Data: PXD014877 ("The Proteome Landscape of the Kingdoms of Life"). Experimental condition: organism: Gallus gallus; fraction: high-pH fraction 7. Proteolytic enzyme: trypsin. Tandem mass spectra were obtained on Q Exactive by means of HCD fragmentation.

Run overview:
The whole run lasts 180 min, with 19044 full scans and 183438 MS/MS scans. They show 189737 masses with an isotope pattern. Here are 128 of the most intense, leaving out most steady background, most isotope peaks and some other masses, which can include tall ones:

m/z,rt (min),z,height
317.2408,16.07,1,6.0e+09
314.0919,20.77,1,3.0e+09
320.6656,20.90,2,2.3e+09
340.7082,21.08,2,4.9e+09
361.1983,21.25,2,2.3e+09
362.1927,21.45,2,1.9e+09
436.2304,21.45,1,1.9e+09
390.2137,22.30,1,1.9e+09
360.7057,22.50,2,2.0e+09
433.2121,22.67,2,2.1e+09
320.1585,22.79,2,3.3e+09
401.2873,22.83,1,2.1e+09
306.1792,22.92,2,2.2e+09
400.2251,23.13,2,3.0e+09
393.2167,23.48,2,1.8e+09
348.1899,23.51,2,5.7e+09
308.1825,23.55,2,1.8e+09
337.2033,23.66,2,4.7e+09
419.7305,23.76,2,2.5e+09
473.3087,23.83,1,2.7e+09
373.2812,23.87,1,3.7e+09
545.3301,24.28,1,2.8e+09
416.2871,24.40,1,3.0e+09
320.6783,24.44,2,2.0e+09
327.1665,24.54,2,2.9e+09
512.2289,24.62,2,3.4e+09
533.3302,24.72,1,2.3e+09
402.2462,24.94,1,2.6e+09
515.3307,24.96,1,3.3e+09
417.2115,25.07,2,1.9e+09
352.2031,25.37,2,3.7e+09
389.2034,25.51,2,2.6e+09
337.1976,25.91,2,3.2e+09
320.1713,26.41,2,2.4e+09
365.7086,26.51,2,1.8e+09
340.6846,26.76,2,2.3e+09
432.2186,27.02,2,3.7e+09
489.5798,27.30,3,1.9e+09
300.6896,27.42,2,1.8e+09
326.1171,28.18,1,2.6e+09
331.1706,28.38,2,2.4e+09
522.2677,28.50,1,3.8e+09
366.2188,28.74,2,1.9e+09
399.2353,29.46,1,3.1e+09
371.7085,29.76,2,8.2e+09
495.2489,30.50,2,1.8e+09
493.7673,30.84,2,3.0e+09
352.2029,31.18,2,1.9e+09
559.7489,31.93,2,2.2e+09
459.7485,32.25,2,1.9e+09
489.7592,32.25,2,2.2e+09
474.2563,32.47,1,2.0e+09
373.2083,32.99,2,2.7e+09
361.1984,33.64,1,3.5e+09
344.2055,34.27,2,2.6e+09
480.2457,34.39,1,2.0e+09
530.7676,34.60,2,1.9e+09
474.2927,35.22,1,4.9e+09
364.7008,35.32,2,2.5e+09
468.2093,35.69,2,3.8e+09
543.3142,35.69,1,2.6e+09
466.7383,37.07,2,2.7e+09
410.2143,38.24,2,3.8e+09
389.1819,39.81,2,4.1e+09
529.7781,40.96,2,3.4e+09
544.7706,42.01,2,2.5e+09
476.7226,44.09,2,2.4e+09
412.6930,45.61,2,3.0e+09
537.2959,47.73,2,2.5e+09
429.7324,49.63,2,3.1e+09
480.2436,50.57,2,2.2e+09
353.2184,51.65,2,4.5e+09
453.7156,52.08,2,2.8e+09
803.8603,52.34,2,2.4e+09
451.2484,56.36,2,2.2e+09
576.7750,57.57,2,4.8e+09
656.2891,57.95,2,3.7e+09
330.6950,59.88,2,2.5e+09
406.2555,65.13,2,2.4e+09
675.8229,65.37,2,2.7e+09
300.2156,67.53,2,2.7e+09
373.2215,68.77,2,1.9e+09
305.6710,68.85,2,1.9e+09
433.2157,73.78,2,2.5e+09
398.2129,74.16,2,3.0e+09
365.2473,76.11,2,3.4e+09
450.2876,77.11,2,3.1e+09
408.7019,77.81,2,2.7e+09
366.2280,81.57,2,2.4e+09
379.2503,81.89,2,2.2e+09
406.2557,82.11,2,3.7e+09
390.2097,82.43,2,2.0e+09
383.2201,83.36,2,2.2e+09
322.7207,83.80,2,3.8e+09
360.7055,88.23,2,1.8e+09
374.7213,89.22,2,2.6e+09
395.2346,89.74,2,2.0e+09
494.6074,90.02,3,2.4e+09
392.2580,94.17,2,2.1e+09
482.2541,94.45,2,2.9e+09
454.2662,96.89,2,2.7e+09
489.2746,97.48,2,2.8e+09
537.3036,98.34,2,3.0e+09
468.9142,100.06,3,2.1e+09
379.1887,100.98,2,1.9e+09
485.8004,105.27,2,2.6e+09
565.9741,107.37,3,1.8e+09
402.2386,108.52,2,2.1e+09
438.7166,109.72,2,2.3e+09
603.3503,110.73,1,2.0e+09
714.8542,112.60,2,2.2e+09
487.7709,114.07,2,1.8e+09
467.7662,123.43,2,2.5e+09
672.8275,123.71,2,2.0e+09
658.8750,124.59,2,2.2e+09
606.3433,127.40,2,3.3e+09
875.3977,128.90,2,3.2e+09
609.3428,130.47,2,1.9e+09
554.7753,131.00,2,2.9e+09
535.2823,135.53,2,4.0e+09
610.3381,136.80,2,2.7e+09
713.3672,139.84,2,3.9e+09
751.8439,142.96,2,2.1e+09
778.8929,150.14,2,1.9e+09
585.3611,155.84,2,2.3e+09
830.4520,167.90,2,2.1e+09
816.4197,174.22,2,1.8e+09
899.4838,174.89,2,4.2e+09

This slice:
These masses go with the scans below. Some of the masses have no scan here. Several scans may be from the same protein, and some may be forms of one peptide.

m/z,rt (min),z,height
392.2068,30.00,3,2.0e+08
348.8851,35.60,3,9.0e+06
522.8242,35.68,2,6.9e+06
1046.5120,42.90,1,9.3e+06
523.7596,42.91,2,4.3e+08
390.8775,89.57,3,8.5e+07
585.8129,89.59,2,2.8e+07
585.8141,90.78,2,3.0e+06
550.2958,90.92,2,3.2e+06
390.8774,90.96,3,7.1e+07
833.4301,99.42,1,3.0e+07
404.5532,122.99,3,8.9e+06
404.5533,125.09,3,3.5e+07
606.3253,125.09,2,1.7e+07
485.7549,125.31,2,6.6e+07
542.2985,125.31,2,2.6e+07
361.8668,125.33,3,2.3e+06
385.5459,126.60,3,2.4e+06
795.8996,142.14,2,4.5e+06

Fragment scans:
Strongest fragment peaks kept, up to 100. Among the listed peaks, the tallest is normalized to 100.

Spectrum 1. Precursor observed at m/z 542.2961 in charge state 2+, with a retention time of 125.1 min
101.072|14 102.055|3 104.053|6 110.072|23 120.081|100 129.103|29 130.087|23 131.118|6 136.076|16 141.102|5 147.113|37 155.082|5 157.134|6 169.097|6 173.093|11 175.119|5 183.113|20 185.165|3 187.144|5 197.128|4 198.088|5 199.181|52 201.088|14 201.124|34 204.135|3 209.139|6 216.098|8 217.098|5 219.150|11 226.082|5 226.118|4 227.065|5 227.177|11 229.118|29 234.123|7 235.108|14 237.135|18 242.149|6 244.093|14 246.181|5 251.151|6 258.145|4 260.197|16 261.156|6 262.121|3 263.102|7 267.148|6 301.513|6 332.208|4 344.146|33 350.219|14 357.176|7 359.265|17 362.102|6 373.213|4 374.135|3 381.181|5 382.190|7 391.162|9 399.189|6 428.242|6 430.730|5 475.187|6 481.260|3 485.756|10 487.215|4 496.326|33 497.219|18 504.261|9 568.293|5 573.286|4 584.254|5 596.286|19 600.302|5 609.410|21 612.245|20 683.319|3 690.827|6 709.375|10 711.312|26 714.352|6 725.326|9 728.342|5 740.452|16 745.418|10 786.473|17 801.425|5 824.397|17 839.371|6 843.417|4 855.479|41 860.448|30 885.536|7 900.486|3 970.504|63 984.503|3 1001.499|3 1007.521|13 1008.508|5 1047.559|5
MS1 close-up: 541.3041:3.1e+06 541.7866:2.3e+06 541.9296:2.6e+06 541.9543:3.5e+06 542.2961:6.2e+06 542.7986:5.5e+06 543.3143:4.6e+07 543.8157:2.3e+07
Peak assignments:
104.05 → imm. M
110.07 → imm. H
129.10 → y1-H2O
130.09 → y1-NH3
147.11 → y1
201.12 → a2
229.12 → b2
260.20 → y2
344.15 → b3
350.22 → int IHV
359.27 → y3
362.10 → int DDM
382.19 → int MIH
428.24 → y7 2+
475.19 → b4
481.26 → int MIHV
485.76 → y8 2+
496.33 → y4
497.22 → int DMIH
609.41 → y5
725.33 → b6
740.45 → y6
824.40 → b7
855.48 → y7
970.50 → y8
Putative peptide: LDDMIHVLK, probability 99%
Protein: T-complex protein 1 subunit gamma (CCT3, A0A8V1ACX6)

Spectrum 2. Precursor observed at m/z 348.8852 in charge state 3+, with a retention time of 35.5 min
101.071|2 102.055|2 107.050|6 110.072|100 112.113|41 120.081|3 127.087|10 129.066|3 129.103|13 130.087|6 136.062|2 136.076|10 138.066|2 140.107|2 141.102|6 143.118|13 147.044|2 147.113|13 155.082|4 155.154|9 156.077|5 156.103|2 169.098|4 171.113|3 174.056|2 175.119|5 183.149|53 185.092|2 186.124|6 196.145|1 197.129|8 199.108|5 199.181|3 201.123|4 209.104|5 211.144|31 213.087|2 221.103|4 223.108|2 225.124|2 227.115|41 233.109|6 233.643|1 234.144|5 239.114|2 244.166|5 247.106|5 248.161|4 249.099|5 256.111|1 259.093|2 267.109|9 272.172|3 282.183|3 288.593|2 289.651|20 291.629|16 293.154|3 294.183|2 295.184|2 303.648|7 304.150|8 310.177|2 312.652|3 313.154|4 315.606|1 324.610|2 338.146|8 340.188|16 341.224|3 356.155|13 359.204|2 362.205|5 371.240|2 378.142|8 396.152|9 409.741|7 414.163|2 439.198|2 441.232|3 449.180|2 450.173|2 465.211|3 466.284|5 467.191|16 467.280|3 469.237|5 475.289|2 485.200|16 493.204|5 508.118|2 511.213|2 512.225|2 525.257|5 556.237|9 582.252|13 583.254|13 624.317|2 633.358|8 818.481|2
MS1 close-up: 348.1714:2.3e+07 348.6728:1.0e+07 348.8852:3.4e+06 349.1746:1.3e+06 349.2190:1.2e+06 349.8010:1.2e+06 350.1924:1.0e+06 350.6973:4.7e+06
Peak assignments:
129.10 → y1-H2O
130.09 → y1-NH3
147.11 → y1
199.18 → a2
248.16 → y2
362.21 → y3
409.74 → y7 2+
466.28 → y8 2+
475.29 → y4
633.36 → y6
818.48 → y7
Putative peptide: IIK[Carbamidomethyl]SAINTK, probability 40%
Protein: T-complex protein 1 subunit gamma (CCT3, A0A8V1ACX6), if the peptide is right

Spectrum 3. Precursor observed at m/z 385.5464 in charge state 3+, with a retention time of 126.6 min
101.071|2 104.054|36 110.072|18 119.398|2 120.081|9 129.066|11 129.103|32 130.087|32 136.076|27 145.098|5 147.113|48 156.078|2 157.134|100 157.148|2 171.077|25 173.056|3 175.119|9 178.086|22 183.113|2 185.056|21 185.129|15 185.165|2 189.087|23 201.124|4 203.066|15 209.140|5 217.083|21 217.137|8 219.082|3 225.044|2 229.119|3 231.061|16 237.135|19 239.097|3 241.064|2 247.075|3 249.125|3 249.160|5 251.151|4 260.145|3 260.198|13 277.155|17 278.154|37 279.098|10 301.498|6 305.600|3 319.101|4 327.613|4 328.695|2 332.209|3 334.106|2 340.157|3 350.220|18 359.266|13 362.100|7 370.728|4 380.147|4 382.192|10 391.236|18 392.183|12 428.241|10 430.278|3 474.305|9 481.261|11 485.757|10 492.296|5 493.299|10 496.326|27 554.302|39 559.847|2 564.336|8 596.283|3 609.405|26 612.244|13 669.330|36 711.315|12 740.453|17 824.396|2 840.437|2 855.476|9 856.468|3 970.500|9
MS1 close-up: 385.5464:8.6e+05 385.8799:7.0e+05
Against scan 1, the neutral mass is about 71.04 Da heavier. The peaks in common include scan 1's y3, y4, y5, y6, y7, y7 2+, y8 and y8 2+.
Peak assignments:
104.05 → imm. M
110.07 → imm. H
129.10 → y1-H2O
130.09 → y1-NH3
147.11 → y1
157.13 → a2
185.13 → b2
260.20 → y2
350.22 → int IHV
359.27 → y3
362.10 → int DDM
370.73 → y6 2+
382.19 → int MIH
428.24 → y7 2+
481.26 → int MIHV
485.76 → y8 2+
496.33 → y4
609.41 → y5
740.45 → y6
855.48 → y7
970.50 → y8
Putative peptide: ALDDMIHVLK, probability 99%
Protein: T-complex protein 1 subunit gamma (CCT3, A0A8V1ACX6)

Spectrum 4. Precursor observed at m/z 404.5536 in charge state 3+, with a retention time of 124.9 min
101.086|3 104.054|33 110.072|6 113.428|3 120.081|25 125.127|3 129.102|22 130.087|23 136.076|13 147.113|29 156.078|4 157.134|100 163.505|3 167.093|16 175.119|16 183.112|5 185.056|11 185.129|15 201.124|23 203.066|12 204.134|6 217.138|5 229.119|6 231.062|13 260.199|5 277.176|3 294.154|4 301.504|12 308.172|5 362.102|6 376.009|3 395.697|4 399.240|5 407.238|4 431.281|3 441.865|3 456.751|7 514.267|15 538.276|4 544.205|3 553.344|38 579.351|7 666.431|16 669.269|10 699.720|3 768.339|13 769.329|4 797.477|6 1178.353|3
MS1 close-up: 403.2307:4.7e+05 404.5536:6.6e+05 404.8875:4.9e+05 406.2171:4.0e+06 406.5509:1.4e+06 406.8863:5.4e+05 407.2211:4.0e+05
Against scan 3, this peptide measures about 57.02 Da heavier. The peaks in common include that scan's b2, y1 and y2. Shifted by that mass, divided by the ion's charge: scan 3's y4 to 553.34, y5 to 666.43, y6 to 797.48, y6 2+ to 399.24, y7 2+ to 456.75.
Peak assignments:
104.05 → imm. M
110.07 → imm. H
129.10 → y1-H2O
130.09 → y1-NH3
147.11 → y1
157.13 → a2
185.13 → b2
201.12 → int LD-CO
203.07 → int DD-CO
229.12 → int LD
231.06 → int DD
260.20 → y2
277.18 → y4 2+
308.17 → int IH[Carbamidomethyl]
362.10 → int DDM
399.24 → y6 2+
407.24 → int IH[Carbamidomethyl]V
456.75 → y7 2+
514.27 → y8 2+
553.34 → y4
666.43 → y5
797.48 → y6
Putative peptide: ALDDMIH[Carbamidomethyl]VLK, probability 75%
Protein: T-complex protein 1 subunit gamma (CCT3, A0A8V1ACX6), if the peptide is right

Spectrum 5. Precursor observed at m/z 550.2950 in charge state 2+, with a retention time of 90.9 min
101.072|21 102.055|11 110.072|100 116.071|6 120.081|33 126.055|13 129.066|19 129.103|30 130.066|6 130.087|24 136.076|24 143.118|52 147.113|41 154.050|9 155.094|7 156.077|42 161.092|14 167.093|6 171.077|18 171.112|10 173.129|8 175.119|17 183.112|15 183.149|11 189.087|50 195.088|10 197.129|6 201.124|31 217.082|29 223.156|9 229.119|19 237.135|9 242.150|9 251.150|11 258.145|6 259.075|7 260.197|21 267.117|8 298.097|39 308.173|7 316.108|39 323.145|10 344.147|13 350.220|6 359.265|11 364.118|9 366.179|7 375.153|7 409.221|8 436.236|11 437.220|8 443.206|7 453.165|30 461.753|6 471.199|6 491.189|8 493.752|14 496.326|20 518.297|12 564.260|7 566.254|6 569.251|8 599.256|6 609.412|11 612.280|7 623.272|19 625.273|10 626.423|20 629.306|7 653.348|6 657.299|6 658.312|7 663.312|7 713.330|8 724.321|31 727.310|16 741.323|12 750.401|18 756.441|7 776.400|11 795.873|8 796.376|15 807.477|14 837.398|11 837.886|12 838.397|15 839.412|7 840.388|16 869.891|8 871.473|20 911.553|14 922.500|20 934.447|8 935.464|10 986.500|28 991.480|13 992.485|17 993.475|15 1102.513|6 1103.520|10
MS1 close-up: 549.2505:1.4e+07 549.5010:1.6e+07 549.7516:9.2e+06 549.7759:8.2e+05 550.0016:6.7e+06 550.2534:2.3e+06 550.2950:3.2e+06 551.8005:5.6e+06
Relative to scan 1, the neutral mass is about 16.00 Da heavier. Shared peaks include scan 1's b2, b3, y1, y2, y3, y4 and y5. Moved by the same mass: that scan's b4 to 491.19, b6 to 741.32, b7 to 840.39, y6 to 756.44, y7 to 871.47.
Peak assignments:
110.07 → imm. H
129.10 → y1-H2O
130.09 → y1-NH3
147.11 → y1
201.12 → a2
229.12 → b2
260.20 → y2
344.15 → b3
350.22 → int IHV
359.27 → y3
436.24 → y7 2+
461.75 → y8-CH4SO 2+
491.19 → b4
493.75 → y8 2+
496.33 → y4
518.30 → precursor-CH4SO 2+
609.41 → y5
713.33 → a6
741.32 → b6
756.44 → y6
776.40 → b7-CH4SO
807.48 → y7-CH4SO
840.39 → b7
871.47 → y7
922.50 → y8-CH4SO
935.46 → b8-H2O
986.50 → y8
Putative peptide: LDDM[Oxidation]IHVLK, probability 99%
Protein: T-complex protein 1 subunit gamma (CCT3, A0A8V1ACX6)

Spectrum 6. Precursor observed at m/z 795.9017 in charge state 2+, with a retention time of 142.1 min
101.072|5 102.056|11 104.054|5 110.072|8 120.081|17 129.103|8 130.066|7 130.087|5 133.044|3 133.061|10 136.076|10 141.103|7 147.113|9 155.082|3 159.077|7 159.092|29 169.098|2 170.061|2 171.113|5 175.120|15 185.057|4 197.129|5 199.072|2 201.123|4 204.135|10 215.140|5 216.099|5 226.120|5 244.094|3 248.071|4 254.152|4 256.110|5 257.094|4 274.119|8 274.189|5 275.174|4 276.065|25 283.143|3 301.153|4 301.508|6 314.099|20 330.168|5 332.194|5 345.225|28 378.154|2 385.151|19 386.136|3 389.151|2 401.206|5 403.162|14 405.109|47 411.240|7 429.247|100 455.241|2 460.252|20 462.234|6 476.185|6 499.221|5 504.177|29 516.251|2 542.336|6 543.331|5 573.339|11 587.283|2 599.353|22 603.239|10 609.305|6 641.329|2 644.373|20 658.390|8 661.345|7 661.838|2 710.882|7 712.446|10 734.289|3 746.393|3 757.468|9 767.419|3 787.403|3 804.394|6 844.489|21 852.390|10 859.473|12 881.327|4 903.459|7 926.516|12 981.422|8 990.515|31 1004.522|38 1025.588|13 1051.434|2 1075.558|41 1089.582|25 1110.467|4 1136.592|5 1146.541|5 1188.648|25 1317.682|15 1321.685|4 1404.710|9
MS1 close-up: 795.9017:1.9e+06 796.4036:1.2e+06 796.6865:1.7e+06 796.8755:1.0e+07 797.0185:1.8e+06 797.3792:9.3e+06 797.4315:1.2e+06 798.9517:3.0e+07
Peak assignments:
102.06 → imm. E
133.04 → imm. C(cam)
159.09 → imm. W
175.12 → y1
256.11 → b2-H2O
274.12 → b2
274.19 → y2
330.17 → int SEL
345.23 → y3
385.15 → b3-H2O
401.21 → int SELA
403.16 → b3
460.25 → y4
516.25 → b4
573.34 → y5
587.28 → b5
644.37 → y6
844.49 → y8
1004.52 → y9
1075.56 → y10
1188.65 → y11
1317.68 → y12
1404.71 → y13
Putative peptide: WSELAC[Carbamidomethyl]SIALDAVR, probability 99%
Protein: T-complex protein 1 subunit gamma (CCT3, A0A8V1ACX6)

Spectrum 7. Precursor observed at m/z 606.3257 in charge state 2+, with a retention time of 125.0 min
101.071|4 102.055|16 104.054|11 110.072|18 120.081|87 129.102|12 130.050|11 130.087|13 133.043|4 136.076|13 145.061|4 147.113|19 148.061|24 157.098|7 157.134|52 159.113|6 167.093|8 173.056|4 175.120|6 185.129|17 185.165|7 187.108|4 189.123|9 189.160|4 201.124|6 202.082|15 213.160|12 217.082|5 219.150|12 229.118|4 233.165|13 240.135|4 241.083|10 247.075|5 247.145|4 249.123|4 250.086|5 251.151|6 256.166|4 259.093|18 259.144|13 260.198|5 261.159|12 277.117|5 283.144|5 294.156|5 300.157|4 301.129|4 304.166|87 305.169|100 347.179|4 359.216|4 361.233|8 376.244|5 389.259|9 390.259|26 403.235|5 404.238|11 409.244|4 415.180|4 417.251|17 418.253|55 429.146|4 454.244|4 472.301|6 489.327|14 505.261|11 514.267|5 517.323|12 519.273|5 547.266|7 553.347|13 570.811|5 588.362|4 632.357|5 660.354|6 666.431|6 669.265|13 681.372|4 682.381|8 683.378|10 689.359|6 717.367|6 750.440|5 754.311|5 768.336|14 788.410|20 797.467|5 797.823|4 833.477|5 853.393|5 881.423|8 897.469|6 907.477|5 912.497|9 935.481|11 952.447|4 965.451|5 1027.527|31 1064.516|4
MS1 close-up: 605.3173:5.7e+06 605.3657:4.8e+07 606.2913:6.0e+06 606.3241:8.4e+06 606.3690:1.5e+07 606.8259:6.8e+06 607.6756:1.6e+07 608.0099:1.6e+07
Compared with scan 3, the neutral mass is about 57.02 Da heavier. Shared peaks include that scan's b2, y1 and y2. Shifted by that mass: scan 3's y4 to 553.35, y5 to 666.43, y6 to 797.47, y7 to 912.50, y8 to 1027.53.
Peak assignments:
104.05 → imm. M
110.07 → imm. H
129.10 → y1-H2O
130.09 → y1-NH3
147.11 → y1
157.13 → a2
185.13 → b2
260.20 → y2
300.16 → b3
415.18 → b4
505.26 → y8-H2O 2+
514.27 → y8 2+
553.35 → y4
570.81 → y9 2+
666.43 → y5
797.47 → y6
853.39 → b7
912.50 → y7
1027.53 → y8
Putative peptide: ALDDMIH[Carbamidomethyl]VLK, probability 90%
Protein: T-complex protein 1 subunit gamma (CCT3, A0A8V1ACX6)

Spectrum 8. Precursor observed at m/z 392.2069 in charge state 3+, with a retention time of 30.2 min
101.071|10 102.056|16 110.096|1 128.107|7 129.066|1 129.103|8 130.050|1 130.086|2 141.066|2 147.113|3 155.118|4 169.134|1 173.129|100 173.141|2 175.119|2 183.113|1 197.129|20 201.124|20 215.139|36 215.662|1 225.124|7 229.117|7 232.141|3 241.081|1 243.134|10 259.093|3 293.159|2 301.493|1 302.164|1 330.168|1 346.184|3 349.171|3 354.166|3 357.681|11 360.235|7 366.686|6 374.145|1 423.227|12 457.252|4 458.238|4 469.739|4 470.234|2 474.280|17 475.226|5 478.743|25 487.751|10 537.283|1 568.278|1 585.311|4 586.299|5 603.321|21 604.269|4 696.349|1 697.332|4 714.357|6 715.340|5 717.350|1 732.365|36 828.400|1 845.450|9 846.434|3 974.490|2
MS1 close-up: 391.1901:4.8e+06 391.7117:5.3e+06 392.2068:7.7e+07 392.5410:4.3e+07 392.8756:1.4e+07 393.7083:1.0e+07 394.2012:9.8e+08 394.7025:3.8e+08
Peak assignments:
102.06 → imm. E
129.10 → y1-H2O
130.09 → y1-NH3
147.11 → y1
173.13 → a2
183.11 → b2-H2O
201.12 → b2
215.14 → int EL-CO
225.12 → int EL-H2O
229.12 → int VE
241.08 → int EE-H2O
243.13 → int EL
259.09 → int EE
293.16 → y5-H2O 2+
302.16 → y5 2+
330.17 → b3
357.68 → y6-H2O 2+
360.24 → y3
366.69 → y6 2+
423.23 → y7 2+
457.25 → y4-NH3
474.28 → y4
478.74 → y8-H2O 2+
487.75 → y8 2+
537.28 → y9 2+
585.31 → y5-H2O
586.30 → y5-NH3
603.32 → y5
714.36 → y6-H2O
715.34 → y6-NH3
732.37 → y6
845.45 → y7
974.49 → y8
Putative peptide: TVELEENGRK, probability 99%
Protein: T-complex protein 1 subunit gamma (CCT3, A0A8V1ACX6)

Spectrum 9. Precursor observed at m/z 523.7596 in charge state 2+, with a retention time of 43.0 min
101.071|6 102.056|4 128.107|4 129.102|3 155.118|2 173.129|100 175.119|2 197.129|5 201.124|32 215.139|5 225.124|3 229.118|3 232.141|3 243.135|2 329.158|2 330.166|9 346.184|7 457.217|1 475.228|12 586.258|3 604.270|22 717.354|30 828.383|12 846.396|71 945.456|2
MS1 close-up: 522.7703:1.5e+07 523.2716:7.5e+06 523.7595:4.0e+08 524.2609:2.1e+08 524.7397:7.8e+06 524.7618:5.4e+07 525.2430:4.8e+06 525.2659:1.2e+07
Against scan 8, the neutral mass is about 128.09 Da lighter. The peaks in common include scan 8's b2 and b3. Moved by the same mass: scan 8's y3 to 232.14 (y2 here), y4 to 346.18 (y3 here), y5 to 475.23 (y4 here), y6 to 604.27 (y5 here), y7 to 717.35 (y6 here).
Peak assignments:
102.06 → imm. E
173.13 → a2
175.12 → y1
201.12 → b2
215.14 → int EL-CO
225.12 → int EL-H2O
229.12 → int VE
232.14 → y2
243.14 → int EL
329.16 → y3-NH3
330.17 → b3
346.18 → y3
457.22 → y4-H2O
475.23 → y4
586.26 → y5-H2O
604.27 → y5
717.35 → y6
828.38 → y7-H2O
846.40 → y7
Putative peptide: TVELEENGR, probability 99%
Protein: T-complex protein 1 subunit gamma (CCT3, A0A8V1ACX6)

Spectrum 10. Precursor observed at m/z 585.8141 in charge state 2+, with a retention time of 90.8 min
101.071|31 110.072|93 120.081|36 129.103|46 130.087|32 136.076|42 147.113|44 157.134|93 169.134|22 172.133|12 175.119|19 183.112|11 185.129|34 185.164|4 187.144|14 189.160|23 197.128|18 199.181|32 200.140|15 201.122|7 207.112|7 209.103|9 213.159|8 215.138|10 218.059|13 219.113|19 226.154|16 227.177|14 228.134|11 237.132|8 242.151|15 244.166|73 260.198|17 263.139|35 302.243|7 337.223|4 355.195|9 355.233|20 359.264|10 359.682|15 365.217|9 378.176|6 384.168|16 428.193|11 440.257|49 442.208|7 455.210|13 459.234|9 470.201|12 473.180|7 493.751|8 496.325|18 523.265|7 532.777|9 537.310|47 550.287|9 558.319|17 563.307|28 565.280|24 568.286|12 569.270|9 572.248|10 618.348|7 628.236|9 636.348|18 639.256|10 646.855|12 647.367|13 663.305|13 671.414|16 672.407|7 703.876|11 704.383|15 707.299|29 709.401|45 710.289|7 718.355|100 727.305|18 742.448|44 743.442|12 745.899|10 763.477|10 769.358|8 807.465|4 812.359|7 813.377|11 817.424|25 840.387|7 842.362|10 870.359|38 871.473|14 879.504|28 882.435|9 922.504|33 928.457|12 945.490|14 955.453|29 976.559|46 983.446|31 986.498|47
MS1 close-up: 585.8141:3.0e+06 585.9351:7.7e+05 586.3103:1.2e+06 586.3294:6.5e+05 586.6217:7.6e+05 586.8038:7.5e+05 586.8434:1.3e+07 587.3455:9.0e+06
Against scan 3, the neutral mass is about 16.00 Da heavier. The peaks in common include that scan's b2, y1, y2, y3 and y4. Moved by the same mass, divided by the ion's charge: that scan's y7 to 871.47, y8 to 986.50, y8 2+ to 493.75.
Peak assignments:
110.07 → imm. H
129.10 → y1-H2O
130.09 → y1-NH3
147.11 → y1
157.13 → a2
185.13 → b2
260.20 → y2
359.26 → y3
493.75 → y8 2+
496.33 → y4
550.29 → y9 2+
812.36 → b7
871.47 → y7
922.50 → y8-CH4SO
986.50 → y8
Putative peptide: ALDDM[Oxidation]IHVLK, probability 99%
Protein: T-complex protein 1 subunit gamma (CCT3, A0A8V1ACX6)

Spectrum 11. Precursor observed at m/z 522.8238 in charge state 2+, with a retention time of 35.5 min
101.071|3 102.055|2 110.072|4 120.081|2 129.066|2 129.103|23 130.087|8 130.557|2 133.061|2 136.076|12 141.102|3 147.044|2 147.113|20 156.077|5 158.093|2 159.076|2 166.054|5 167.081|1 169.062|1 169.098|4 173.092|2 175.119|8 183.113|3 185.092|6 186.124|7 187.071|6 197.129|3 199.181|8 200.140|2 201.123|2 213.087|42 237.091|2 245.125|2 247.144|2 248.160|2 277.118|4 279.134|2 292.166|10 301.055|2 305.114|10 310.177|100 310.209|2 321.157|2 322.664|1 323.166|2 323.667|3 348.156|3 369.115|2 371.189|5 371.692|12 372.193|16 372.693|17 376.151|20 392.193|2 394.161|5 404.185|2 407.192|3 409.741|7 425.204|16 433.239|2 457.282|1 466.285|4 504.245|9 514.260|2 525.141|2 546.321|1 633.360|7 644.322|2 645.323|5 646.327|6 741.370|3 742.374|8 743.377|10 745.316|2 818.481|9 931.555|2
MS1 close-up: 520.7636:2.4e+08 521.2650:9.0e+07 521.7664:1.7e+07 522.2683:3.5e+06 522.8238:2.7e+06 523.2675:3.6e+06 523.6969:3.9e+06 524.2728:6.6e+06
Peak assignments:
129.10 → y1-H2O
130.09 → y1-NH3
147.11 → y1
199.18 → a2
248.16 → y2
409.74 → y7 2+
457.28 → y4-H2O
466.29 → y8 2+
546.32 → y5
633.36 → y6
818.48 → y7
931.56 → y8
Putative peptide: IIK[Carbamidomethyl]SAINTK, probability 40%
Protein: T-complex protein 1 subunit gamma (CCT3, A0A8V1ACX6), if the peptide is right

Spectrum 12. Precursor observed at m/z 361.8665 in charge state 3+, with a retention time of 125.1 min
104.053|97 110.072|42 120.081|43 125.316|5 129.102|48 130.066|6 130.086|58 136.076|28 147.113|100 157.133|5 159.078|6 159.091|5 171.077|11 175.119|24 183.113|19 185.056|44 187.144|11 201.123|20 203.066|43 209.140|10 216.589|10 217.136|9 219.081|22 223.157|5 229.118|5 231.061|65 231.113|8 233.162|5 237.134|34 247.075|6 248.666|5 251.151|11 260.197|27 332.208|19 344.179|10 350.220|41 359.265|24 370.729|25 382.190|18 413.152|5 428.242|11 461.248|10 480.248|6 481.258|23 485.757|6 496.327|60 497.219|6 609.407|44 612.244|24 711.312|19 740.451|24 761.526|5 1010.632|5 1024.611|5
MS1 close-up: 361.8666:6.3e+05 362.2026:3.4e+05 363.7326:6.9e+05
The same neutral mass as scan 1, in a different charge state and at about the same time. Recurring here: that scan's y1, y2, y3, y4, y5, y6, y7 2+ and y8 2+.
Peak assignments:
104.05 → imm. M
110.07 → imm. H
129.10 → y1-H2O
130.09 → y1-NH3
147.11 → y1
201.12 → a2
203.07 → int DD-CO
209.14 → int HV-CO
219.08 → int DM-CO
223.16 → int IH-CO
229.12 → b2
231.06 → int DD
237.13 → int HV
247.08 → int DM
248.67 → y4 2+
251.15 → int IH
260.20 → y2
350.22 → int IHV
359.27 → y3
370.73 → y6 2+
382.19 → int MIH
428.24 → y7 2+
481.26 → int MIHV
485.76 → y8 2+
496.33 → y4
497.22 → int DMIH
609.41 → y5
740.45 → y6
Putative peptide: LDDMIHVLK, probability 99%
Protein: T-complex protein 1 subunit gamma (CCT3, A0A8V1ACX6)

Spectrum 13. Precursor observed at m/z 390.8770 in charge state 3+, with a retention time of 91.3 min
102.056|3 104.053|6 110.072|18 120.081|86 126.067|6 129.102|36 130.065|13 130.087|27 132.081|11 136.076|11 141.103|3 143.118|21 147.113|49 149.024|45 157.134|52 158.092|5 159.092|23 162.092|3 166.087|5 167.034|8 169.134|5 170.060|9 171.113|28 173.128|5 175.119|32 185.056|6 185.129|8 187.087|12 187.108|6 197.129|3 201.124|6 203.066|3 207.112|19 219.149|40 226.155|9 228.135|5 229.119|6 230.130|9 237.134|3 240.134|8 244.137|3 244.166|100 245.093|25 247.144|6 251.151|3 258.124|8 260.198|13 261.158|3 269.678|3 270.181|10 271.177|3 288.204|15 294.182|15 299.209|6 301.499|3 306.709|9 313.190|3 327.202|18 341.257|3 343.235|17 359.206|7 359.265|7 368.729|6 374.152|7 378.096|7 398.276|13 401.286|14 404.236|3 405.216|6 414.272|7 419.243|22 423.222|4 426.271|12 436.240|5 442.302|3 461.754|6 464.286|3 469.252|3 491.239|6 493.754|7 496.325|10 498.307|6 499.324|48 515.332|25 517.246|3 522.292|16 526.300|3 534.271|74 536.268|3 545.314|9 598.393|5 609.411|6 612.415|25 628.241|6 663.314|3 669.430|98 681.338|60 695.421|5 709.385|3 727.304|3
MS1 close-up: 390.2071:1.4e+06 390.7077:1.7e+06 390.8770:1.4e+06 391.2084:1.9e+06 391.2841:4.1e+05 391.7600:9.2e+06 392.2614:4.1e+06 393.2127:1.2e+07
The same neutral mass as scan 10, at another charge and at about the same time. Recurring here: that scan's b2, y1, y2, y3, y4 and y8 2+.
Peak assignments:
104.05 → imm. M
110.07 → imm. H
129.10 → y1-H2O
130.09 → y1-NH3
147.11 → y1
157.13 → a2
185.13 → b2
260.20 → y2
341.26 → y3-H2O
359.27 → y3
436.24 → y7 2+
461.75 → y8-CH4SO 2+
493.75 → y8 2+
496.33 → y4
609.41 → y5
Putative peptide: ALDDM[Oxidation]IHVLK, probability 90%
Protein: T-complex protein 1 subunit gamma (CCT3, A0A8V1ACX6)

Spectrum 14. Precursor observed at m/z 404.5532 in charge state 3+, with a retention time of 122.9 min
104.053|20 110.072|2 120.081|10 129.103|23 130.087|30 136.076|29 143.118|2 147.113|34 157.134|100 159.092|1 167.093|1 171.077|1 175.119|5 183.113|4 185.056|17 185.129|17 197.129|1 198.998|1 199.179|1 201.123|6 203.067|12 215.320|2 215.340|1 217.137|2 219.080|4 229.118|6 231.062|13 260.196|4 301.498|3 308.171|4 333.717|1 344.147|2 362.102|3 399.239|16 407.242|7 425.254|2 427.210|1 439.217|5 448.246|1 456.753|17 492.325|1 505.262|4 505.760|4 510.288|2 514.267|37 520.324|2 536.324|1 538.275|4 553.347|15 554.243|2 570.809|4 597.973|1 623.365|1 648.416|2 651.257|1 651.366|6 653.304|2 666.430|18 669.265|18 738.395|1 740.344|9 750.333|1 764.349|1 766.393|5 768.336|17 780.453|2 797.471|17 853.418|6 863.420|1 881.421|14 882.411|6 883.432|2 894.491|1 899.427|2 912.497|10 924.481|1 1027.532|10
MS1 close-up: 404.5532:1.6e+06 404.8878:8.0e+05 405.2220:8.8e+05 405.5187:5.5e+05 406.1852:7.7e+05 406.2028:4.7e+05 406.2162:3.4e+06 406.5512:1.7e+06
The same neutral mass as scan 7, at another charge, but 2 min earlier. Shared peaks include that scan's y2, y4, y5, y6, y7, y8, y8 2+ and y9 2+.
Peak assignments:
104.05 → imm. M
110.07 → imm. H
129.10 → y1-H2O
130.09 → y1-NH3
147.11 → y1
157.13 → a2
185.13 → b2
201.12 → int LD-CO
203.07 → int DD-CO
229.12 → int LD
231.06 → int DD
260.20 → y2
308.17 → int IH[Carbamidomethyl]
333.72 → y5 2+
344.15 → int LDD
362.10 → int DDM
399.24 → y6 2+
407.24 → int IH[Carbamidomethyl]V
456.75 → y7 2+
505.26 → y8-H2O 2+
505.76 → y8-H2O 2+ isotope
514.27 → y8 2+
520.32 → int IH[Carbamidomethyl]VL
536.32 → y4-NH3
553.35 → y4
554.24 → int DMIH[Carbamidomethyl]
570.81 → y9 2+
666.43 → y5
797.47 → y6
894.49 → y7-H2O
912.50 → y7
1027.53 → y8
Putative peptide: ALDDMIH[Carbamidomethyl]VLK, probability 75%
Protein: T-complex protein 1 subunit gamma (CCT3, A0A8V1ACX6), if the peptide is right

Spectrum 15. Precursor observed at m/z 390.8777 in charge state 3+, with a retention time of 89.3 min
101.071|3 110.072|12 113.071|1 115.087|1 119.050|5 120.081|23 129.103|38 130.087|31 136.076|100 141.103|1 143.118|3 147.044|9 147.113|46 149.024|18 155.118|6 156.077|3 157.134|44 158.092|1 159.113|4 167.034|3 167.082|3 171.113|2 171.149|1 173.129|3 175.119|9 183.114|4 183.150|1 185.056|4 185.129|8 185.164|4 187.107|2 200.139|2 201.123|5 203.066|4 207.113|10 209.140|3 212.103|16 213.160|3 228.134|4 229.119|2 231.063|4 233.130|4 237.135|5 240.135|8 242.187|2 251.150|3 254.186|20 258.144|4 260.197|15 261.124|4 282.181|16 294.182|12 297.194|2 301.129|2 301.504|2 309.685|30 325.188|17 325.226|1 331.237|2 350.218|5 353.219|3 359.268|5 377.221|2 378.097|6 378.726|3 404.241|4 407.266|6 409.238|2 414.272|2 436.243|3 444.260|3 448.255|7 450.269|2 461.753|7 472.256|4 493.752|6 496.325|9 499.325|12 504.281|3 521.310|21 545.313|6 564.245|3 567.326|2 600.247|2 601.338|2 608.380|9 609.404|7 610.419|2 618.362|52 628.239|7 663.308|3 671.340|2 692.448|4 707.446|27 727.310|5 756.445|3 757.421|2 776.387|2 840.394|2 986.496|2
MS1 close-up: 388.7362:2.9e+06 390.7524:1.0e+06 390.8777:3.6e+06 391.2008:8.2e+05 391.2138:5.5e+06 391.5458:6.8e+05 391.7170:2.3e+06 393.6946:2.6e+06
The same precursor as scan 13, but 2 min earlier. The peaks in common include that scan's b2, y1, y2, y3, y4, y5, y7 2+ and y8 2+.
Peak assignments:
110.07 → imm. H
129.10 → y1-H2O
130.09 → y1-NH3
147.11 → y1
157.13 → a2
185.13 → b2
242.19 → y2-H2O
260.20 → y2
350.22 → int IHV
359.27 → y3
378.10 → int DDM[Oxidation]
378.73 → y6 2+
404.24 → y7-CH4SO 2+
436.24 → y7 2+
461.75 → y8-CH4SO 2+
493.75 → y8 2+
496.33 → y4
609.40 → y5
692.45 → y6-CH4SO
756.45 → y6
986.50 → y8
Putative peptide: ALDDM[Oxidation]IHVLK, probability 99%
Protein: T-complex protein 1 subunit gamma (CCT3, A0A8V1ACX6)

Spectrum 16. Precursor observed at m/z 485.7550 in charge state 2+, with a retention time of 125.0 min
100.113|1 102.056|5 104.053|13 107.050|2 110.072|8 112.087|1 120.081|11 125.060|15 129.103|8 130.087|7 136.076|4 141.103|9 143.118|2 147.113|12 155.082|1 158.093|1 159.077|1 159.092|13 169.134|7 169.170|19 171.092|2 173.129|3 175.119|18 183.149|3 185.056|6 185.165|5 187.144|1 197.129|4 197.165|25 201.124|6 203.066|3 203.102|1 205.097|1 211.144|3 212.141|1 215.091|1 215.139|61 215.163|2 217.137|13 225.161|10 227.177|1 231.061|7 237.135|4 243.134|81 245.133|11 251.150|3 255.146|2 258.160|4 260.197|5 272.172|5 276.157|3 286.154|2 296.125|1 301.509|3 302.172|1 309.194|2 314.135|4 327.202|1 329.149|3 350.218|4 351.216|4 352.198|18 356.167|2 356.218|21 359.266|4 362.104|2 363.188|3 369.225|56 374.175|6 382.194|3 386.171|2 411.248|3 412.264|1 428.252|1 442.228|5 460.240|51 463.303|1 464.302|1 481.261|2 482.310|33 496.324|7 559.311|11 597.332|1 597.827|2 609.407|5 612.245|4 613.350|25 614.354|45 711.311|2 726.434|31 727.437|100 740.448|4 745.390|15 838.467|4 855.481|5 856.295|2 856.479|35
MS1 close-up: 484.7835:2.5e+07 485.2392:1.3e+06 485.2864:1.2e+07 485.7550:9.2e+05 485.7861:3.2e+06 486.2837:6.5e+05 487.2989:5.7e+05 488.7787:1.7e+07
Relative to scan 1, this peptide measures about 113.08 Da lighter. The two peak together, so the shorter may have broken off the longer in the ion source. The peaks in common include scan 1's y1, y2, y3, y4, y5, y6 and y7. Shifted by that mass: that scan's b3 to 231.06 (b2 here), b4 to 362.10 (b3 here), b6 to 612.25 (b5 here), b7 to 711.31 (b6 here).
Peak assignments:
104.05 → imm. M
110.07 → imm. H
129.10 → y1-H2O
130.09 → y1-NH3
147.11 → y1
203.07 → a2
231.06 → b2
260.20 → y2
359.27 → y3
362.10 → b3
496.32 → y4
609.41 → y5
612.25 → b5
711.31 → b6
740.45 → y6
855.48 → y7
Putative peptide: DDMIHVLK, probability 90%
Protein: T-complex protein 1 subunit gamma (CCT3, A0A8V1ACX6)

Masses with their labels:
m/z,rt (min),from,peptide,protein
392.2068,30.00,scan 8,TVELEENGRK,CCT3
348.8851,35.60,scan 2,IIK[Carbamidomethyl]SAINTK (only a guess),"CCT3, if the peptide is right"
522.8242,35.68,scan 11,IIK[Carbamidomethyl]SAINTK (only a guess),"CCT3, if the peptide is right"
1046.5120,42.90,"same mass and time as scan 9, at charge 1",TVELEENGR,CCT3
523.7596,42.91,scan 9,TVELEENGR,CCT3
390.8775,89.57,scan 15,ALDDM[Oxidation]IHVLK,CCT3
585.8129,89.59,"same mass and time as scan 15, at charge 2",ALDDM[Oxidation]IHVLK,CCT3
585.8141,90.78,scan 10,ALDDM[Oxidation]IHVLK,CCT3
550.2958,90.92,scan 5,LDDM[Oxidation]IHVLK,CCT3
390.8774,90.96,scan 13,ALDDM[Oxidation]IHVLK,CCT3
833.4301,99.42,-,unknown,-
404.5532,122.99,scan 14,ALDDMIH[Carbamidomethyl]VLK (uncertain),"CCT3, if the peptide is right"
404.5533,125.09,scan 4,ALDDMIH[Carbamidomethyl]VLK (uncertain),"CCT3, if the peptide is right"
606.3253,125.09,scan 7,ALDDMIH[Carbamidomethyl]VLK,CCT3
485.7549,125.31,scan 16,DDMIHVLK,CCT3
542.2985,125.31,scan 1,LDDMIHVLK,CCT3
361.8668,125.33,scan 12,LDDMIHVLK,CCT3
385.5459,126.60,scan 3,ALDDMIHVLK,CCT3
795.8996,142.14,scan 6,WSELAC[Carbamidomethyl]SIALDAVR,CCT3

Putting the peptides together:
- Scans 1, 3, 5, 6, 7, 8, 9, 10, 12, 13, 15 and 16: 6 peptides of T-complex protein 1 subunit gamma (CCT3, A0A8V1ACX6). These scans cover residues 129-138 and 168-191 of its 576 residues. Scans 2, 4, 11 and 14 may belong here too.